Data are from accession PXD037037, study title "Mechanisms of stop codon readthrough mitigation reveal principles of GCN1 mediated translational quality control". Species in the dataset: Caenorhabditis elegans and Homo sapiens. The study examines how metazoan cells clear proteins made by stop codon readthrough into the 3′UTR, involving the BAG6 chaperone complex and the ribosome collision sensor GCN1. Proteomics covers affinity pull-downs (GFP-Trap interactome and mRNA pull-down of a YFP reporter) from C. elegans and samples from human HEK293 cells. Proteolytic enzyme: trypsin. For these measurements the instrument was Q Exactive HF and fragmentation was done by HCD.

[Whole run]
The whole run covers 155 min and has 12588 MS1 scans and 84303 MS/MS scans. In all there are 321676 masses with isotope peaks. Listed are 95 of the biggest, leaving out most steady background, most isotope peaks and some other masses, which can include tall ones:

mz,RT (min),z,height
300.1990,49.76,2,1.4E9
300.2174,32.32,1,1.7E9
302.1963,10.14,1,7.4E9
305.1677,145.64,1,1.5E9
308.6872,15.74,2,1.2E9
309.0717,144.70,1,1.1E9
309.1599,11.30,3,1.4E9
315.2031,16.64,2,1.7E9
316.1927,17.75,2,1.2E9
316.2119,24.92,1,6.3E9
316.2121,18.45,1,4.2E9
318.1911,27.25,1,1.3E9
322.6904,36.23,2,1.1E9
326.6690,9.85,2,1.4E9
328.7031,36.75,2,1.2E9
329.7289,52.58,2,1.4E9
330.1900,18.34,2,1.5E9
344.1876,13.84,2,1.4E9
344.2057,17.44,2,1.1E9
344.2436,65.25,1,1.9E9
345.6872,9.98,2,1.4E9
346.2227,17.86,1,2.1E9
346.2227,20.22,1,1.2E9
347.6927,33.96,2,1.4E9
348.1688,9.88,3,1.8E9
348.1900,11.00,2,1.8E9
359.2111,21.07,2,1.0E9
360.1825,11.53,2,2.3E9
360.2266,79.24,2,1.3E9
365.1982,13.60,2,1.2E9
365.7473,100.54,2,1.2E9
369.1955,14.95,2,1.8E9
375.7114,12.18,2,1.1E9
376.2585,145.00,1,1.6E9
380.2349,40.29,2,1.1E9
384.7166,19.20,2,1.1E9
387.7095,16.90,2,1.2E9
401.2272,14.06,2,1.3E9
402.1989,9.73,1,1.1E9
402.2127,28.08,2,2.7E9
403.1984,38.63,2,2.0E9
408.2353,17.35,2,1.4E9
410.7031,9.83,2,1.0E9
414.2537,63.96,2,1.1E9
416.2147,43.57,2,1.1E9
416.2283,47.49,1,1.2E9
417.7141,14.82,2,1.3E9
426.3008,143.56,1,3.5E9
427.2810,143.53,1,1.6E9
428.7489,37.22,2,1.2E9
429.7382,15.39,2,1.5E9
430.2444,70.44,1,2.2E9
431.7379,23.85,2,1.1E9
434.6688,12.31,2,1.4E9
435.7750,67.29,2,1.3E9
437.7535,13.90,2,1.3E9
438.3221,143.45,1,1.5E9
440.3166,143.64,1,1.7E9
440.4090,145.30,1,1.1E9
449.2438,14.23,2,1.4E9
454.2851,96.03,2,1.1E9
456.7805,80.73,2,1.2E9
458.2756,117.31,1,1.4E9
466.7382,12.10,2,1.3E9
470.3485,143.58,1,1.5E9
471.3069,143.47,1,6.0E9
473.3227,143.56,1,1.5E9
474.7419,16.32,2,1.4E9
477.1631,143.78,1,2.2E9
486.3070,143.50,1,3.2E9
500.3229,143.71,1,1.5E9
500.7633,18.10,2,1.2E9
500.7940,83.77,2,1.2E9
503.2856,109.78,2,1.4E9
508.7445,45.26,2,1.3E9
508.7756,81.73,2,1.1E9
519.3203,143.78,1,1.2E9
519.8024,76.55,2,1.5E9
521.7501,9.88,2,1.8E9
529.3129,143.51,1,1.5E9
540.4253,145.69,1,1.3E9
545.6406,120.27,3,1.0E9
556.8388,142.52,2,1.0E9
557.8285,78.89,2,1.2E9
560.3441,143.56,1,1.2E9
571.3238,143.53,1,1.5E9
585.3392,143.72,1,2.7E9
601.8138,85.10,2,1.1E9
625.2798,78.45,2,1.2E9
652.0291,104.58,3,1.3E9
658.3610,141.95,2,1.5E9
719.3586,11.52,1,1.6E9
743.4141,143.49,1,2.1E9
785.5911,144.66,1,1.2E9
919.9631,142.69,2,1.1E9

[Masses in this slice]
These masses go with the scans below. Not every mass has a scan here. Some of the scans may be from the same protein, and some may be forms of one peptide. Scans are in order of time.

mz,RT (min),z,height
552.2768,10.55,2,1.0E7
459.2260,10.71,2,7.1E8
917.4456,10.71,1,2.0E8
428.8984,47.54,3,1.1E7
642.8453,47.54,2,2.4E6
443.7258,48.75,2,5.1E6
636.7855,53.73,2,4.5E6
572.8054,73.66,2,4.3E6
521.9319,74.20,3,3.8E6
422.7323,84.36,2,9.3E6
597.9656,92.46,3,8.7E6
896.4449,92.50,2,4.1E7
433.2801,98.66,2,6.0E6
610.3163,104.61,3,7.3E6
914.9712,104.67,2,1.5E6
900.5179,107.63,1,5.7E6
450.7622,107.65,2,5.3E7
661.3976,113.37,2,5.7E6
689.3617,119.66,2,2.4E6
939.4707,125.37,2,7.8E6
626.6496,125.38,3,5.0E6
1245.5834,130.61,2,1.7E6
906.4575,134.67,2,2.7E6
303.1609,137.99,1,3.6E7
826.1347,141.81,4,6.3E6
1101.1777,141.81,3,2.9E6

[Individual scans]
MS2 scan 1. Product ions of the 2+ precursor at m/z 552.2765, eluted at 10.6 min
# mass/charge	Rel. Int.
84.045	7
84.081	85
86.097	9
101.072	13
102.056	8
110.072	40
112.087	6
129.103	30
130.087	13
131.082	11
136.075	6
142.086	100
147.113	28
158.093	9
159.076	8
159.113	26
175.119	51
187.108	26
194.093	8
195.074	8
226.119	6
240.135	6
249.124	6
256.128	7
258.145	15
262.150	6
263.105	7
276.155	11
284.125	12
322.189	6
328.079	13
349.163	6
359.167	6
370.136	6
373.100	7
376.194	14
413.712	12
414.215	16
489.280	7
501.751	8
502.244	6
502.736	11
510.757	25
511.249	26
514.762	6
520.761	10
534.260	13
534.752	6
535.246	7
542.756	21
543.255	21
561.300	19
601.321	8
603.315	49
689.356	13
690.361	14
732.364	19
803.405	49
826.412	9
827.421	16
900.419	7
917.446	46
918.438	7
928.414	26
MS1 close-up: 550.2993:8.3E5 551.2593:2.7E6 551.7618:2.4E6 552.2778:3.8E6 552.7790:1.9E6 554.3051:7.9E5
Marked peaks: 84.045 = imm E-H2O, 86.097 = imm L/I, 102.056 = imm E, 112.087 = imm R-NH3, 158.093 = y1-NH3, 159.113 = a1, 175.119 = y1, 262.150 = y2, 284.125 = b2-NH3, 359.167 = y3-NH3, 376.194 = y3, 489.280 = y4, 603.315 = y5, 732.364 = y6, 803.405 = y7, 900.419 = y8-NH3, 917.446 = y8
Potential peptides: {"K(cm)NAENINSR": 0.75, "something else": 0.25}

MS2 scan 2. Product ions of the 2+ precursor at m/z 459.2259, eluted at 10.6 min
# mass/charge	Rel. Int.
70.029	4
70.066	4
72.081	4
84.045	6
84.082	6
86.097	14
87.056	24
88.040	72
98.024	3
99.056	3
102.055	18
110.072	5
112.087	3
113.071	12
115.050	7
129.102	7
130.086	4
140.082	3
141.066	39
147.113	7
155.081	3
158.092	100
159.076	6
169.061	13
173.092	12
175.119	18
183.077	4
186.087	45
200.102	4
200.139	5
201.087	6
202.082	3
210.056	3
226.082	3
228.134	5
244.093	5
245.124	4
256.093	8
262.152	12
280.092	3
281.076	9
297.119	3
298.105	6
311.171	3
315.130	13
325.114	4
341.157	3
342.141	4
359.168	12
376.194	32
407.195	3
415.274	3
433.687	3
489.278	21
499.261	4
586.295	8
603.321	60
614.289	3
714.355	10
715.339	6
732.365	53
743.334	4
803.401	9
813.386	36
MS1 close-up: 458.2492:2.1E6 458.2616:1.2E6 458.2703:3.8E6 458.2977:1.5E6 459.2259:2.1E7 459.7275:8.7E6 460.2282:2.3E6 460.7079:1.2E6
Marked peaks: 84.045 = imm E-H2O, 86.097 = imm L/I, 87.056 = a1, 102.055 = imm E, 112.087 = imm R-NH3, 158.092 = a2, 169.061 = b2-NH3, 173.092 = internal AE-CO, 175.119 = y1, 183.077 = internal AE-H2O, 186.087 = b2, 200.139 = internal NI-CO, 201.087 = internal AE, 202.082 = internal NS, 226.082 = internal EN-H2O, 228.134 = internal NI, 244.093 = internal EN, 245.124 = y2-NH3, 262.152 = y2, 297.119 = b3-H2O, 298.105 = b3-NH3, 315.130 = b3, 359.168 = y3-NH3, 376.194 = y3, 489.278 = y4, 586.295 = y5-NH3, 603.321 = y5, 714.355 = y6-H2O, 715.339 = y6-NH3, 732.365 = y6, 743.334 = b7, 803.401 = y7
Potential peptides: {"NAENINSR": 0.99}

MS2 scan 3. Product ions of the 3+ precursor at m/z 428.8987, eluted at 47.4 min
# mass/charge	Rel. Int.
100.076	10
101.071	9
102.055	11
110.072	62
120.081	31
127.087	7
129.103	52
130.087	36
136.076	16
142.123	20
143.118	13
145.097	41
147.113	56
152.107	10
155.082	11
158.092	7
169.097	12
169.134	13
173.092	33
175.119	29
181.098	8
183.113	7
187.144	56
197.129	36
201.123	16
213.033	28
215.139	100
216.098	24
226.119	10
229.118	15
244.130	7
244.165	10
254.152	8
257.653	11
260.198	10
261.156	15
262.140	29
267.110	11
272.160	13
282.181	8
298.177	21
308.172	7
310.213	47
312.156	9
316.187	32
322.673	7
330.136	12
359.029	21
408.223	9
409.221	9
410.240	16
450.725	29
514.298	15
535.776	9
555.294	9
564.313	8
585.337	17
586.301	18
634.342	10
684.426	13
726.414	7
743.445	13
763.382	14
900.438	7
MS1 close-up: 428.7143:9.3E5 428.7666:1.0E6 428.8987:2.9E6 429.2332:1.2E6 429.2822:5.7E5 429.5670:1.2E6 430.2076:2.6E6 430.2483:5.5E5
Marked peaks: 102.055 = imm E, 110.072 = imm H, 129.103 = y1-H2O, 130.087 = y1-NH3, 147.113 = y1, 187.144 = a2, 197.129 = b2-H2O, 215.139 = b2, 244.130 = y2-H2O, 244.165 = a3, 254.152 = b3-H2O, 262.140 = y2, 272.160 = b3, 308.172 = internal GLH, 409.221 = internal TGLH, 450.725 = y8++, 535.776 = y10++, 586.301 = y11++, 634.342 = y6, 763.382 = y7, 900.438 = y8
Potential peptides: {"LTGLHETASIDK": 0.99}

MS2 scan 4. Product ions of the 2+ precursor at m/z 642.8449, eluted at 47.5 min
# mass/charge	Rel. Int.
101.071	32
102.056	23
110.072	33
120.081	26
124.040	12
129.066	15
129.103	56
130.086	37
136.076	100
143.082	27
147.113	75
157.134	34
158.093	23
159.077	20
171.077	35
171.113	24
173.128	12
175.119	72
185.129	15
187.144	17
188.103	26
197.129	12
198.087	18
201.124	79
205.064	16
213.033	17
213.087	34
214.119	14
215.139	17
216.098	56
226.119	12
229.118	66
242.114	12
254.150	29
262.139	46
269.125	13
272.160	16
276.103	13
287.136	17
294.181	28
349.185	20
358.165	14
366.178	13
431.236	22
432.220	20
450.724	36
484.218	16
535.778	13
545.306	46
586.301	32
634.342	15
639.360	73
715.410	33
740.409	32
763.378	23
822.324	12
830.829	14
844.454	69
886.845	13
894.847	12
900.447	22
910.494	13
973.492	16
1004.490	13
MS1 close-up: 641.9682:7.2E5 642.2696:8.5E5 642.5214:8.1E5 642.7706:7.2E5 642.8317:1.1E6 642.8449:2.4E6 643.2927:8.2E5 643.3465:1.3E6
Same neutral mass as scan 3, at another charge and at about the same time. The peaks in common include scan 3's y1, y2, y6, y7, y8, y8++, y10++ and y11++.
Marked peaks: 102.056 = imm E, 110.072 = imm H, 129.103 = y1-H2O, 130.086 = y1-NH3, 147.113 = y1, 187.144 = a2, 197.129 = b2-H2O, 215.139 = b2, 254.150 = b3-H2O, 262.139 = y2, 272.160 = b3, 450.724 = y8++, 535.778 = y10++, 586.301 = y11++, 634.342 = y6, 763.378 = y7, 900.447 = y8
Potential peptides: {"LTGLHETASIDK": 0.99}

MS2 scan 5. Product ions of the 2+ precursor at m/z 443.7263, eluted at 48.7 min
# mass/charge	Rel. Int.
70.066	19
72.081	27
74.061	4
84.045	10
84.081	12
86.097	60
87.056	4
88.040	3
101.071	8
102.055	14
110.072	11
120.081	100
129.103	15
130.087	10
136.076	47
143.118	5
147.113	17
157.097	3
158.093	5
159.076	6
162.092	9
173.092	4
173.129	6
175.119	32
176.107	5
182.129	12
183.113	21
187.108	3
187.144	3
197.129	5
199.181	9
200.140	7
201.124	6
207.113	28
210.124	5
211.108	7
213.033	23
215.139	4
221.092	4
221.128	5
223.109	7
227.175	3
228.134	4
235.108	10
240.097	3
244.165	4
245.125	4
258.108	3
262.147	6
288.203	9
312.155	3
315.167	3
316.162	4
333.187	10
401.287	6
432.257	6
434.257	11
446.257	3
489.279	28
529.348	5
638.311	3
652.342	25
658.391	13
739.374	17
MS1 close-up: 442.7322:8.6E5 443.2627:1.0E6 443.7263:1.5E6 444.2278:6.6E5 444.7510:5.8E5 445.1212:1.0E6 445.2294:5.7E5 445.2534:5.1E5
Marked peaks: 72.081 = imm V, 120.081 = imm F, 129.103 = internal GV-CO, 136.076 = imm Y, 157.097 = internal GV, 158.093 = y1-NH3, 159.076 = internal AS, 175.119 = y1, 207.113 = a2, 221.092 = internal YG, 228.134 = internal GVA, 235.108 = b2, 245.125 = y2-NH3, 315.167 = internal GVAS, 316.162 = y3-NH3, 333.187 = y3, 432.257 = y4, 489.279 = y5, 652.342 = y6, 739.374 = y7
Potential peptides: {"FSYGVASR": 0.99}

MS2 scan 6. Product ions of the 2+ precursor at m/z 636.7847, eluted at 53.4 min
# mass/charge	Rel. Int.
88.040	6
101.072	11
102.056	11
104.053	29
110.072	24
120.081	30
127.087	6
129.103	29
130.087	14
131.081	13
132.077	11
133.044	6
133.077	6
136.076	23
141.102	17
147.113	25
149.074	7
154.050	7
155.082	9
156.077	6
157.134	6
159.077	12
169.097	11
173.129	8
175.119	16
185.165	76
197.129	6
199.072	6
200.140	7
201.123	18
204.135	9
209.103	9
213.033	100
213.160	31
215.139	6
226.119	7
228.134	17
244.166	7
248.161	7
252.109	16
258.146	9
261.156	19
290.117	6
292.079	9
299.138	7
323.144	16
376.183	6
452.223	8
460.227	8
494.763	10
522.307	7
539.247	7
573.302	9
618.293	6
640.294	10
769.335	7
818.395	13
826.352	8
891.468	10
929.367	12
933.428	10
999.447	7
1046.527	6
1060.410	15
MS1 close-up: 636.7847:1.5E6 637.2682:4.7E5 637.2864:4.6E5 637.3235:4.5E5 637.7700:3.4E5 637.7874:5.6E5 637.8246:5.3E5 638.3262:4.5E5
Marked peaks: 88.040 = imm D, 102.056 = imm E, 104.053 = imm M, 129.103 = y1-H2O, 130.087 = y1-NH3, 133.044 = imm C(cam), 136.076 = imm Y, 147.113 = y1, 185.165 = a2, 213.160 = b2, 261.156 = y2, 376.183 = y3, 539.247 = y4, 640.294 = y5, 769.335 = y6, 929.367 = y7, 1060.410 = y8
Potential peptides: {"LVMC(cam)ETYDNK": 0.99}

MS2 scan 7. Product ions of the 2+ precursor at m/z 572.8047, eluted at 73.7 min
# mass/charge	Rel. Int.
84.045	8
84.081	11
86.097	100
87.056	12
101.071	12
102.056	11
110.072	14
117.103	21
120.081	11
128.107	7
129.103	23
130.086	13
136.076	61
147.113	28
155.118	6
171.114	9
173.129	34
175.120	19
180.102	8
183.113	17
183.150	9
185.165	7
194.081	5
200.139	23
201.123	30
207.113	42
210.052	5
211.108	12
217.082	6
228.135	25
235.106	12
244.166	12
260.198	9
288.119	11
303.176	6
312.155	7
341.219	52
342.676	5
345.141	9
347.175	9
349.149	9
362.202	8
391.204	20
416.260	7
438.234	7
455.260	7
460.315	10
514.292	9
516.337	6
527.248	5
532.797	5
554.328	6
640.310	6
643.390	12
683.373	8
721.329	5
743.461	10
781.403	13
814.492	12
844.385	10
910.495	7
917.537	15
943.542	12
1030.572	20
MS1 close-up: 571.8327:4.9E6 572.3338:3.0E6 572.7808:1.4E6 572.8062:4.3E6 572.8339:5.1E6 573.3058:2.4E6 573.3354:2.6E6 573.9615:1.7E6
Marked peaks: 84.045 = imm E-H2O, 84.081 = imm K-NH3, 86.097 = imm L/I, 87.056 = imm N, 102.056 = imm E, 129.103 = y1-H2O, 130.086 = y1-NH3, 136.076 = imm Y, 147.113 = y1, 207.113 = a2, 235.106 = b2, 244.166 = y2, 341.219 = y3, 349.149 = b3, 438.234 = y4-NH3, 455.260 = y4, 554.328 = y5, 683.373 = y6, 910.495 = y8
Potential peptides: {"AYNLEVNPPK": 0.99}

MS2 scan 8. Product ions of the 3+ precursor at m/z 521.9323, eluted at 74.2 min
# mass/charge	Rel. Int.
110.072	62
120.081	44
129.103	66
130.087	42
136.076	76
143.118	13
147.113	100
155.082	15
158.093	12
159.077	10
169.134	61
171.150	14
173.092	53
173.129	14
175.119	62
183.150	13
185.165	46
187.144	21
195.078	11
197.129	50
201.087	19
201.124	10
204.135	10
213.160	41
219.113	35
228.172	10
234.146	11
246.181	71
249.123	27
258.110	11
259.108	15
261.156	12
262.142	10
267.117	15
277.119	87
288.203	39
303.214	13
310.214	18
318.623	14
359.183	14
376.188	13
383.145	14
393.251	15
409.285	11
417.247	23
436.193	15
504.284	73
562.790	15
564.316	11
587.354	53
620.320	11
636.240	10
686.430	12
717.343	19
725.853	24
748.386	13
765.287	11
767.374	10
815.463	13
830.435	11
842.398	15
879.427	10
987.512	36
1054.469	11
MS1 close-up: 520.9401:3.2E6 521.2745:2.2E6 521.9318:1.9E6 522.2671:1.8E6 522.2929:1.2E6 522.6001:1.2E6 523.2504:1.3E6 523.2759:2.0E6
Marked peaks: 110.072 = imm H, 158.093 = y1-NH3, 175.119 = y1, 183.150 = a2, 288.203 = y2, 417.247 = y3, 562.790 = y10++, 587.354 = y5, 636.240 = internal PDNHGD, 717.343 = y13-NH3++, 725.853 = y13++, 815.463 = y7, 987.512 = y9
Potential peptides: {"IPDNHGDEVGIEIR": 0.99}

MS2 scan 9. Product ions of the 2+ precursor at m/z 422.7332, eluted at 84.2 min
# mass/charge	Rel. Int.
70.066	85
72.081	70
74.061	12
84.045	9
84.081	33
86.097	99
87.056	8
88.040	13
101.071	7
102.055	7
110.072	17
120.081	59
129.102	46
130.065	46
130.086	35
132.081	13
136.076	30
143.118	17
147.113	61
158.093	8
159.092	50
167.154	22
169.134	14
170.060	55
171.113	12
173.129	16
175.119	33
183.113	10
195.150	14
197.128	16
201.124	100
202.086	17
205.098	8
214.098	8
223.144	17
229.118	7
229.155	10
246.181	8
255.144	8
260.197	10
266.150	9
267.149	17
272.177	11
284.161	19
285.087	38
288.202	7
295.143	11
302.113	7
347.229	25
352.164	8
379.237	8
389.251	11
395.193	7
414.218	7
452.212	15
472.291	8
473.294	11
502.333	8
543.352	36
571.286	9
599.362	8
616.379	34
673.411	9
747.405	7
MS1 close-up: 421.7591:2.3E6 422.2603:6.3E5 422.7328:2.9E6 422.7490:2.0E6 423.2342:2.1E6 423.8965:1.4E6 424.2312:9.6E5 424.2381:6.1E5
Marked peaks: 70.066 = imm P, 72.081 = imm V, 84.081 = imm K-NH3, 86.097 = imm L/I, 88.040 = imm D, 129.102 = y1-H2O, 130.086 = y1-NH3, 147.113 = y1, 159.092 = imm W, 260.197 = y2, 266.150 = internal PVS-H2O, 272.177 = y5++, 284.161 = internal PVS, 302.113 = b2, 347.229 = y3, 414.218 = parent-NH3++, 543.352 = y5
Potential peptides: {"WDPVSLK": 0.95}

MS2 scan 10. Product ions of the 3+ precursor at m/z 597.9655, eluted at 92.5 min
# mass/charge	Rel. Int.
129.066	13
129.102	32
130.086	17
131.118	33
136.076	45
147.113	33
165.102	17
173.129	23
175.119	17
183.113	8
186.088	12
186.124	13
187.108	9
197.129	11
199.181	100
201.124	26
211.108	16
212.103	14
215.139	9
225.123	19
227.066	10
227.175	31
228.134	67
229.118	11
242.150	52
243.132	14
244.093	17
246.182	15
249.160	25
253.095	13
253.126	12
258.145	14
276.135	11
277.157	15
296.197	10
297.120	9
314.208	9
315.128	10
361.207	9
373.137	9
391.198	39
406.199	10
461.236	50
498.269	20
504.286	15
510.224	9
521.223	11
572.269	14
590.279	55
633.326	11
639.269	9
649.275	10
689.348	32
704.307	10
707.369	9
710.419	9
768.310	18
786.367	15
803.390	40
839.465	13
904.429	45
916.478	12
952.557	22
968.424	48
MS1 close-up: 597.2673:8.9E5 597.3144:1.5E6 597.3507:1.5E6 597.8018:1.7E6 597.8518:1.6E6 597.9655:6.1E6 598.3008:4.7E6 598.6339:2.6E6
Marked peaks: 129.102 = y1-H2O, 130.086 = y1-NH3, 136.076 = imm Y, 147.113 = y1, 211.108 = b2-NH3, 228.134 = b2, 258.145 = y2-H2O, 297.120 = internal EGQ-H2O, 315.128 = internal EGQ, 373.137 = internal EDQ, 391.198 = b3, 406.199 = internal YLE, 461.236 = y4, 504.286 = b4, 521.223 = internal YLED, 572.269 = y5-H2O, 590.279 = y5, 633.326 = b5, 689.348 = y6, 786.367 = y7-NH3, 803.390 = y7, 916.478 = y8
Potential peptides: {"VQYLEDQLNVEGQEK": 0.99}

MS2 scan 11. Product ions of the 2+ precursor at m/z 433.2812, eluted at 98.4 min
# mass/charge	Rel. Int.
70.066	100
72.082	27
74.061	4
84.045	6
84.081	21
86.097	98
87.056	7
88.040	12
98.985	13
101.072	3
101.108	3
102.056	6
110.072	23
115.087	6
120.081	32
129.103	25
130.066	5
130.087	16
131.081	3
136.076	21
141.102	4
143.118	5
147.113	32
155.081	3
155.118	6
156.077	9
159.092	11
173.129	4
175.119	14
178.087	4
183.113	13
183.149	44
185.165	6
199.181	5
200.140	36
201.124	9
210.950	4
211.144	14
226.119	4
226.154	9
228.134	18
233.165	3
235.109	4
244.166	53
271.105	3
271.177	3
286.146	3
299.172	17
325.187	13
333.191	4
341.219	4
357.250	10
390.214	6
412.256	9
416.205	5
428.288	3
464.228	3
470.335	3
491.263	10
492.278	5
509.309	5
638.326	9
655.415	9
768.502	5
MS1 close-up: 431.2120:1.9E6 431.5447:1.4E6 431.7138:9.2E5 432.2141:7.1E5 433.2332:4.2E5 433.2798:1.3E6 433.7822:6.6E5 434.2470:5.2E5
Marked peaks: 70.066 = imm P, 84.081 = imm K-NH3, 86.097 = imm L/I, 87.056 = imm N, 101.108 = imm K, 129.103 = y1-H2O, 130.087 = y1-NH3, 147.113 = y1, 183.149 = a2, 200.140 = internal LN-CO, 211.144 = b2, 226.154 = y2-H2O, 228.134 = internal LN, 244.166 = y2, 299.172 = internal NLA, 325.187 = b3, 341.219 = internal LNL, 357.250 = y3, 412.256 = internal LNLA, 428.288 = y4, 492.278 = b5-NH3, 509.309 = b5, 655.415 = y6, 768.502 = y7
Potential peptides: {"PLNLALPK": 0.99}

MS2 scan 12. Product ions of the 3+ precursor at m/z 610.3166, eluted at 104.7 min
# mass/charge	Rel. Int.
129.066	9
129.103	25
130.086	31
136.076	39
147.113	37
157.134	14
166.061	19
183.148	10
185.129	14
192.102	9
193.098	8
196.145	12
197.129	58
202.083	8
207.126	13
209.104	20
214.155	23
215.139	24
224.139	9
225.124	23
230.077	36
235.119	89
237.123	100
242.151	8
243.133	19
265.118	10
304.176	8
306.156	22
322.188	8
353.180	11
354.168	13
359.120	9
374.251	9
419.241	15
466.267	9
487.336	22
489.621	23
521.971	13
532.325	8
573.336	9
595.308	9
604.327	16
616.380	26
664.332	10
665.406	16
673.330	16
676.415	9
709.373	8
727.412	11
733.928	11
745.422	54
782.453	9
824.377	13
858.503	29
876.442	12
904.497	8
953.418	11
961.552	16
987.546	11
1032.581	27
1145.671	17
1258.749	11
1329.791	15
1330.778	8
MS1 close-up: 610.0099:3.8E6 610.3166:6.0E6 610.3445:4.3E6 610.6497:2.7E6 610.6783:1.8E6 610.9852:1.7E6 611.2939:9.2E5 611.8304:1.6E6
Marked peaks: 129.103 = y1-H2O, 130.086 = y1-NH3, 147.113 = y1, 214.155 = a2, 224.139 = b2-H2O, 225.124 = b2-NH3, 242.151 = b2, 353.180 = b3-H2O, 354.168 = b3-NH3, 359.120 = internal END, 374.251 = y3, 466.267 = b4-H2O, 487.336 = y4, 595.308 = b5-H2O, 616.380 = y5, 664.332 = y11-H2O++, 673.330 = y11++, 727.412 = y6-H2O, 745.422 = y6, 824.377 = b7-H2O, 858.503 = y7, 953.418 = b8-H2O, 987.546 = y8
Potential peptides: {"QLELENDELEELRAK": 0.99}
Likely interfering peptide: TYPHAIIAGIDRYPLK [z=3] - 265.118 = b2, 676.415 = y5, 961.552 = y8, 1032.581 = y9, 1145.671 = y10, 1258.749 = y11, 1329.791 = y12

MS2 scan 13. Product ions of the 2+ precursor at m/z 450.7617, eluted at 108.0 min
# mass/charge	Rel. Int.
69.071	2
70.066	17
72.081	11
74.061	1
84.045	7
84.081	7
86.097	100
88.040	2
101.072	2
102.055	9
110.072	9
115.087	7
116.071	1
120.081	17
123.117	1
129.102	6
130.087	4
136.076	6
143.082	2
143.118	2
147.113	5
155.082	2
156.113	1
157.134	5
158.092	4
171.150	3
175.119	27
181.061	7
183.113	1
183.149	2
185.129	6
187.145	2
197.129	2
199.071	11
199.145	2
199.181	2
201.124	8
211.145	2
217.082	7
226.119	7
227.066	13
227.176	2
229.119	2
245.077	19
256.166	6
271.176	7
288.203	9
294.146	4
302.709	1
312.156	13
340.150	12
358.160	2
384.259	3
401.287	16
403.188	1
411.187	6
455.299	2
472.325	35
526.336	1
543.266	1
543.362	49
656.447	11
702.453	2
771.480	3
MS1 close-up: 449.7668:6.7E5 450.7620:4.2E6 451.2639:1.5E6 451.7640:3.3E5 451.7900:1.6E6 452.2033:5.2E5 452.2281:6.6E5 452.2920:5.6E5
Marked peaks: 84.045 = imm E-H2O, 86.097 = imm L/I, 88.040 = imm D, 102.055 = a1, 115.087 = internal AA-CO, 143.082 = internal AA, 157.134 = internal IA-CO, 158.092 = y1-NH3, 175.119 = y1, 185.129 = internal IA, 199.181 = internal LL-CO, 201.124 = internal DI-CO, 217.082 = a2, 227.066 = b2-H2O, 227.176 = internal LL, 229.119 = internal DI, 245.077 = b2, 256.166 = internal IAA, 271.176 = y2-NH3, 288.203 = y2, 340.150 = b3-H2O, 358.160 = b3, 384.259 = y3-NH3, 401.287 = y3, 411.187 = b4-H2O, 455.299 = y4-NH3, 472.325 = y4, 526.336 = y5-NH3, 543.362 = y5, 656.447 = y6, 771.480 = y7
Potential peptides: {"EDIAALLR": 0.99}

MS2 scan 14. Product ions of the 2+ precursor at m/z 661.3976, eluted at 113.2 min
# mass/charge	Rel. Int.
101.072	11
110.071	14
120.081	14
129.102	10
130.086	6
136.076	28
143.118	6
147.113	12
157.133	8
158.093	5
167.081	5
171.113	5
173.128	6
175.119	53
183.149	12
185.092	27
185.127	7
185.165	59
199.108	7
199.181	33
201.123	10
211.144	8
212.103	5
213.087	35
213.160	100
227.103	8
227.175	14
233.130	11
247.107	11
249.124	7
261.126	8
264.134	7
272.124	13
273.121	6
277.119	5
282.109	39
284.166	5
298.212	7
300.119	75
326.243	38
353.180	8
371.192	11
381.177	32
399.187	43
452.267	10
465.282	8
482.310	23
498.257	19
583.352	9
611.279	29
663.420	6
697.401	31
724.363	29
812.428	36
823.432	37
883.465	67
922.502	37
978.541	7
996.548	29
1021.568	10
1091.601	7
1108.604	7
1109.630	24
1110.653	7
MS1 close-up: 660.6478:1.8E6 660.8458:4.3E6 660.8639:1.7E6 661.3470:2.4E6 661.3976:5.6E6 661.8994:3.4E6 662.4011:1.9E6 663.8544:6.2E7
Marked peaks: 158.093 = y1-NH3, 175.119 = y1, 185.165 = a2, 213.160 = b2, 298.212 = internal IIA, 326.243 = b3, 465.282 = y4-NH3, 482.310 = y4, 583.352 = y5, 697.401 = y6, 812.428 = y7, 883.465 = y8, 978.541 = y9-H2O, 996.548 = y9, 1109.630 = y10
Potential peptides: {"LVIIAN(deam)NTPPLR": 0.98}

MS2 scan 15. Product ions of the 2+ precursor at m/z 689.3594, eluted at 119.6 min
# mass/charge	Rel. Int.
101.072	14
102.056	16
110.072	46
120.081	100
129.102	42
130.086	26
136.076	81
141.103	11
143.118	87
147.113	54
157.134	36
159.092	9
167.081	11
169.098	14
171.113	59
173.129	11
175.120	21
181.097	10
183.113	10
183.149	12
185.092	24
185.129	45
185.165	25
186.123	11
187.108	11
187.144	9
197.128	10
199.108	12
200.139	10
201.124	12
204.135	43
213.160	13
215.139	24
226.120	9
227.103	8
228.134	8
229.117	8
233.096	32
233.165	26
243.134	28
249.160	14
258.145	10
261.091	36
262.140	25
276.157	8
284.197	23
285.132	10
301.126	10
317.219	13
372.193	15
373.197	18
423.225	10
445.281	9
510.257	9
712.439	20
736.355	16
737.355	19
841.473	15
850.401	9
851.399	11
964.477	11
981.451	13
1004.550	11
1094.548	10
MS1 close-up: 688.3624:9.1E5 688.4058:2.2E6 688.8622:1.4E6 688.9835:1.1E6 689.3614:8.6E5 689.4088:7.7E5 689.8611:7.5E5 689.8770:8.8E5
Marked peaks: 102.056 = a1, 129.102 = y1-H2O, 130.086 = y1-NH3, 136.076 = imm Y, 147.113 = y1, 233.096 = a2, 261.091 = b2, 445.281 = y4, 712.439 = y7, 841.473 = y8, 1004.550 = y9
Potential peptides: {"EMLYEGPINALK": 0.98}

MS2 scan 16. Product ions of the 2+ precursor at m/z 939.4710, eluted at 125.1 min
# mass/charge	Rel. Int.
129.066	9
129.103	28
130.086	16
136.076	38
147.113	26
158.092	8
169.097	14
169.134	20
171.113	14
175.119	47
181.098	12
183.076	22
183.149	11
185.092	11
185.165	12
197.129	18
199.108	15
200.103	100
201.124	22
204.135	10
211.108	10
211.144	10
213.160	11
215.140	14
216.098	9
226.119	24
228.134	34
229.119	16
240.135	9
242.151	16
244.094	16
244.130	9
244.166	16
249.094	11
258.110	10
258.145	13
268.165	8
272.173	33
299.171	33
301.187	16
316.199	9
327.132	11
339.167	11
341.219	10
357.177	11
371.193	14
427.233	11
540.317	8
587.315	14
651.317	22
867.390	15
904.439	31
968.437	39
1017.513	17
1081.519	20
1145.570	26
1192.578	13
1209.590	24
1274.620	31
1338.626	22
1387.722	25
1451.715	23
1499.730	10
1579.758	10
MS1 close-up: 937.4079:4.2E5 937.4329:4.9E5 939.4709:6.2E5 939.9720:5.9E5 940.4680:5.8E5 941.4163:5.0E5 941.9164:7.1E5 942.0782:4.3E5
Marked peaks: 158.092 = y1-NH3, 175.119 = y1, 183.076 = b2-NH3, 200.103 = b2, 299.171 = b3, 341.219 = internal VQL, 371.193 = internal QLE, 427.233 = b4, 540.317 = b5, 587.315 = y5-CH4SO, 651.317 = y5, 867.390 = y7, 904.439 = y8-CH4SO, 968.437 = y8, 1081.519 = y9, 1209.590 = y10, 1274.620 = y11-CH4SO, 1338.626 = y11, 1451.715 = y12, 1579.758 = y13
Potential peptides: {"AQVQLEQITTDLSM(ox)ER": 0.99}

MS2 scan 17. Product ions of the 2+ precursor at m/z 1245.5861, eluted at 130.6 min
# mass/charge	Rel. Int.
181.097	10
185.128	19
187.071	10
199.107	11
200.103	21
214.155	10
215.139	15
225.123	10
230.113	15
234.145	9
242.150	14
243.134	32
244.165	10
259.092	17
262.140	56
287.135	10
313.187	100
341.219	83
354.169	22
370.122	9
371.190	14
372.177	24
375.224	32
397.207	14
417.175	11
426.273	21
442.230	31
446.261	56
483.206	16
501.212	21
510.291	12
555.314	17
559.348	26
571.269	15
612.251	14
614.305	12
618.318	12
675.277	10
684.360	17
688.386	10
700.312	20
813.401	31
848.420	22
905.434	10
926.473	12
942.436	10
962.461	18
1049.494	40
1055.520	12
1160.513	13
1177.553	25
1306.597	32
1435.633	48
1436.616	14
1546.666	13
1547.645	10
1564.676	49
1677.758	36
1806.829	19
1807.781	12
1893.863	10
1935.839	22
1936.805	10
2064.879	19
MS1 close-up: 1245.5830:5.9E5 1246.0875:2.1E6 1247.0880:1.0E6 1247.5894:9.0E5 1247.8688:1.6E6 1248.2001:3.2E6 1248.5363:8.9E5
Marked peaks: 185.128 = b2, 200.103 = internal AQ, 214.155 = internal QL-CO, 215.139 = internal LE-CO, 225.123 = internal LE-H2O, 242.150 = internal QL, 243.134 = internal LE, 259.092 = internal EE, 262.140 = y2, 313.187 = b3, 354.169 = internal LEE-H2O, 371.190 = internal QLE, 372.177 = internal LEE, 375.224 = y3, 426.273 = b4, 442.230 = internal AQLE, 446.261 = y4, 555.314 = b5, 559.348 = y5, 684.360 = b6, 688.386 = y6, 813.401 = b7, 848.420 = y7, 926.473 = b8, 962.461 = y8, 1049.494 = y9, 1055.520 = b9, 1160.513 = y10-NH3, 1177.553 = y10, 1306.597 = y11, 1435.633 = y12, 1546.666 = y13-H2O, 1547.645 = y13-NH3, 1564.676 = y13, 1677.758 = y14, 1806.829 = y15, 1935.839 = y16, 2064.879 = y17
Potential peptides: {"IAQLEEELEEEQSNC(cam)ELAIDK": 0.99}

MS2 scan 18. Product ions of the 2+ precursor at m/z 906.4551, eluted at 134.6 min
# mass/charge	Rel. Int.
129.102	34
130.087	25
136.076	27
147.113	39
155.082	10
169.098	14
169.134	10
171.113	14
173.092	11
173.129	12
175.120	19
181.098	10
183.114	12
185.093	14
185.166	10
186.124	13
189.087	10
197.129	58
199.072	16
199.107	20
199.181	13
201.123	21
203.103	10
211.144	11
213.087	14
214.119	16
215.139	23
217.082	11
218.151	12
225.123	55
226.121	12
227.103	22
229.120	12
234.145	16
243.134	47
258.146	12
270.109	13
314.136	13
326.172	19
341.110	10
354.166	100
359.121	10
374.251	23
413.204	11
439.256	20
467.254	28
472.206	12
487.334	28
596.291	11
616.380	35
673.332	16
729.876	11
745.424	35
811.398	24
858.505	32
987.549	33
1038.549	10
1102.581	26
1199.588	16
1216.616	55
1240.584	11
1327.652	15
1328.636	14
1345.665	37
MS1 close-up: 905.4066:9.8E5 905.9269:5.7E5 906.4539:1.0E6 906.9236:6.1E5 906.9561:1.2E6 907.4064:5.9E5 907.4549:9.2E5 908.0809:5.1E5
Against scan 12, the neutral mass is about 17.03 Da lighter. Recurring here: scan 12's y1, y3, y4, y5, y6, y7, y8 and y11++. Moved by the same mass: that scan's b2 to 225.123.
Marked peaks: 129.102 = y1-H2O, 130.087 = y1-NH3, 147.113 = y1, 197.129 = a2, 201.123 = y2-NH3, 215.139 = internal LE-CO, 218.151 = y2, 225.123 = b2, 243.134 = internal LE, 326.172 = a3, 341.110 = internal END-H2O, 354.166 = b3, 359.121 = internal END, 374.251 = y3, 439.256 = a4, 467.254 = b4, 472.206 = internal LEND, 487.334 = y4, 596.291 = b5, 616.380 = y5, 673.332 = y11++, 729.876 = y12++, 745.424 = y6, 858.505 = y7, 987.549 = y8, 1102.581 = y9, 1199.588 = y10-NH3, 1216.616 = y10, 1327.652 = y11-H2O, 1328.636 = y11-NH3, 1345.665 = y11
Potential peptides: {"(pyro)-QLELENDELEELRAK": 0.99}

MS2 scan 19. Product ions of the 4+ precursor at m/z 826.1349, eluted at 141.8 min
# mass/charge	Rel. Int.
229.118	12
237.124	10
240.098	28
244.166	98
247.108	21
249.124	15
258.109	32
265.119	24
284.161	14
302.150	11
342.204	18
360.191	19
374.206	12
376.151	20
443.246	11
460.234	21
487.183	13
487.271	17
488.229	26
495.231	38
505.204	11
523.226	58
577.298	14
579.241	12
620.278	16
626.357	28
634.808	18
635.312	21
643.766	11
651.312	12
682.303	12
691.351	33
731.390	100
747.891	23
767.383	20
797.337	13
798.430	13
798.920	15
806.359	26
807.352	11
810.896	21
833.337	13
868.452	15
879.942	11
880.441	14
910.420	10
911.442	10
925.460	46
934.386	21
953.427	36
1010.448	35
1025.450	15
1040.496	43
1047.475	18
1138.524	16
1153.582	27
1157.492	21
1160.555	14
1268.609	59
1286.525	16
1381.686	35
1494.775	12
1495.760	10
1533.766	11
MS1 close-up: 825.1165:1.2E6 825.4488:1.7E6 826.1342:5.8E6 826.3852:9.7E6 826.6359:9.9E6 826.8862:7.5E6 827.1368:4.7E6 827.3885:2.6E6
Marked peaks: 229.118 = internal LD, 237.124 = internal YT-CO, 240.098 = b3-H2O, 244.166 = y2, 247.108 = internal YT-H2O, 258.109 = b3, 265.119 = internal YT, 302.150 = internal PFG, 342.204 = internal LLD, 487.271 = y4, 488.229 = internal PWFG, 495.231 = a5, 523.226 = b5, 577.298 = y10++, 579.241 = b10++, 620.278 = b6, 634.808 = y11++, 635.312 = y11++ iso1, 643.766 = b11++, 691.351 = y12++, 731.390 = y6, 747.891 = y13++, 806.359 = b7, 868.452 = y7, 879.942 = y15++, 880.441 = y15++ iso1, 925.460 = y8, 953.427 = b8, 1010.448 = b9, 1040.496 = y9, 1153.582 = y10, 1157.492 = b10, 1268.609 = y11, 1286.525 = b11, 1381.686 = y12, 1494.775 = y13
Potential peptides: {"AADQHPWFGM(ox)EQEYTLLDIDGHPFGWPK": 0.99}

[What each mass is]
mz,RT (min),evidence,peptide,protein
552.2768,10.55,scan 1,K(cm)NAENINSR (uncertain),"rpl-30, if the peptide is right"
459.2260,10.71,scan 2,NAENINSR,rpl-30
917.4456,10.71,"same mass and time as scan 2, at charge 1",NAENINSR,rpl-30
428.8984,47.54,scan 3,LTGLHETASIDK,gln-3
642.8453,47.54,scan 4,LTGLHETASIDK,gln-3
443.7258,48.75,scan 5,FSYGVASR,gln-3
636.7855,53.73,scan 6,LVMC(cam)ETYDNK,gln-3
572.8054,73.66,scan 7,AYNLEVNPPK,ZK673.2
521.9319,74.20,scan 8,IPDNHGDEVGIEIR,smg-2
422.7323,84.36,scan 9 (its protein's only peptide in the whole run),WDPVSLK,Uncharacterized protein (O76634) (rests on one peptide)
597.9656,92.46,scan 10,VQYLEDQLNVEGQEK,nmy-1
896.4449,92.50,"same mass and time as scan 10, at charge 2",VQYLEDQLNVEGQEK,nmy-1
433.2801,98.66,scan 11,PLNLALPK,smg-2
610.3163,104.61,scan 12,QLELENDELEELRAK,nmy-1
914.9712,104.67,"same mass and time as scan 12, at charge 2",QLELENDELEELRAK,nmy-1
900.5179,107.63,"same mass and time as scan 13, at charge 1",EDIAALLR,nmy-1
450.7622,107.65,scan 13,EDIAALLR,nmy-1
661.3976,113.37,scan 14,LVIIAN(deam)NTPPLR,rpl-30
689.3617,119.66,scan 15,EMLYEGPINALK,smg-2
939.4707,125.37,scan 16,AQVQLEQITTDLSM(ox)ER,nmy-1
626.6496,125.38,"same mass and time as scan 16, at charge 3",AQVQLEQITTDLSM(ox)ER,nmy-1
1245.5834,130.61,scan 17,IAQLEEELEEEQSNC(cam)ELAIDK,nmy-1
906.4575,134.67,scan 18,(pyro)-QLELENDELEELRAK,nmy-1
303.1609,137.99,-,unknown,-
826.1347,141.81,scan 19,AADQHPWFGM(ox)EQEYTLLDIDGHPFGWPK,gln-3
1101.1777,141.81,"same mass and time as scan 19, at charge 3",AADQHPWFGM(ox)EQEYTLLDIDGHPFGWPK,gln-3

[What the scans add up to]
- Scans 2 and 14: 2 peptides of Large ribosomal subunit protein eL30 (rpl-30, Q9XWS4). These scans cover residues 12-19 and 47-58 of its 115 residues. Scan 1 may belong here too.
- Scans 3, 4, 5, 6 and 19: 4 peptides of Glutamine synthetase (gln-3, Q9U307). These scans cover residues 101-110, 129-156 and 305-324 of its 388 residues.
- Scans 8, 11 and 15: 3 peptides of Regulator of nonsense transcripts 1 (smg-2, O76512). These scans cover residues 357-370 and 870-889 of its 1069 residues.
- Scans 10, 12, 13, 16, 17 and 18: 5 peptides of Myosin-11 (nmy-1, Q20641). These scans cover residues 1666-1673, 1702-1716, 1732-1752, 1756-1771 and 1817-1831 of its 1963 residues.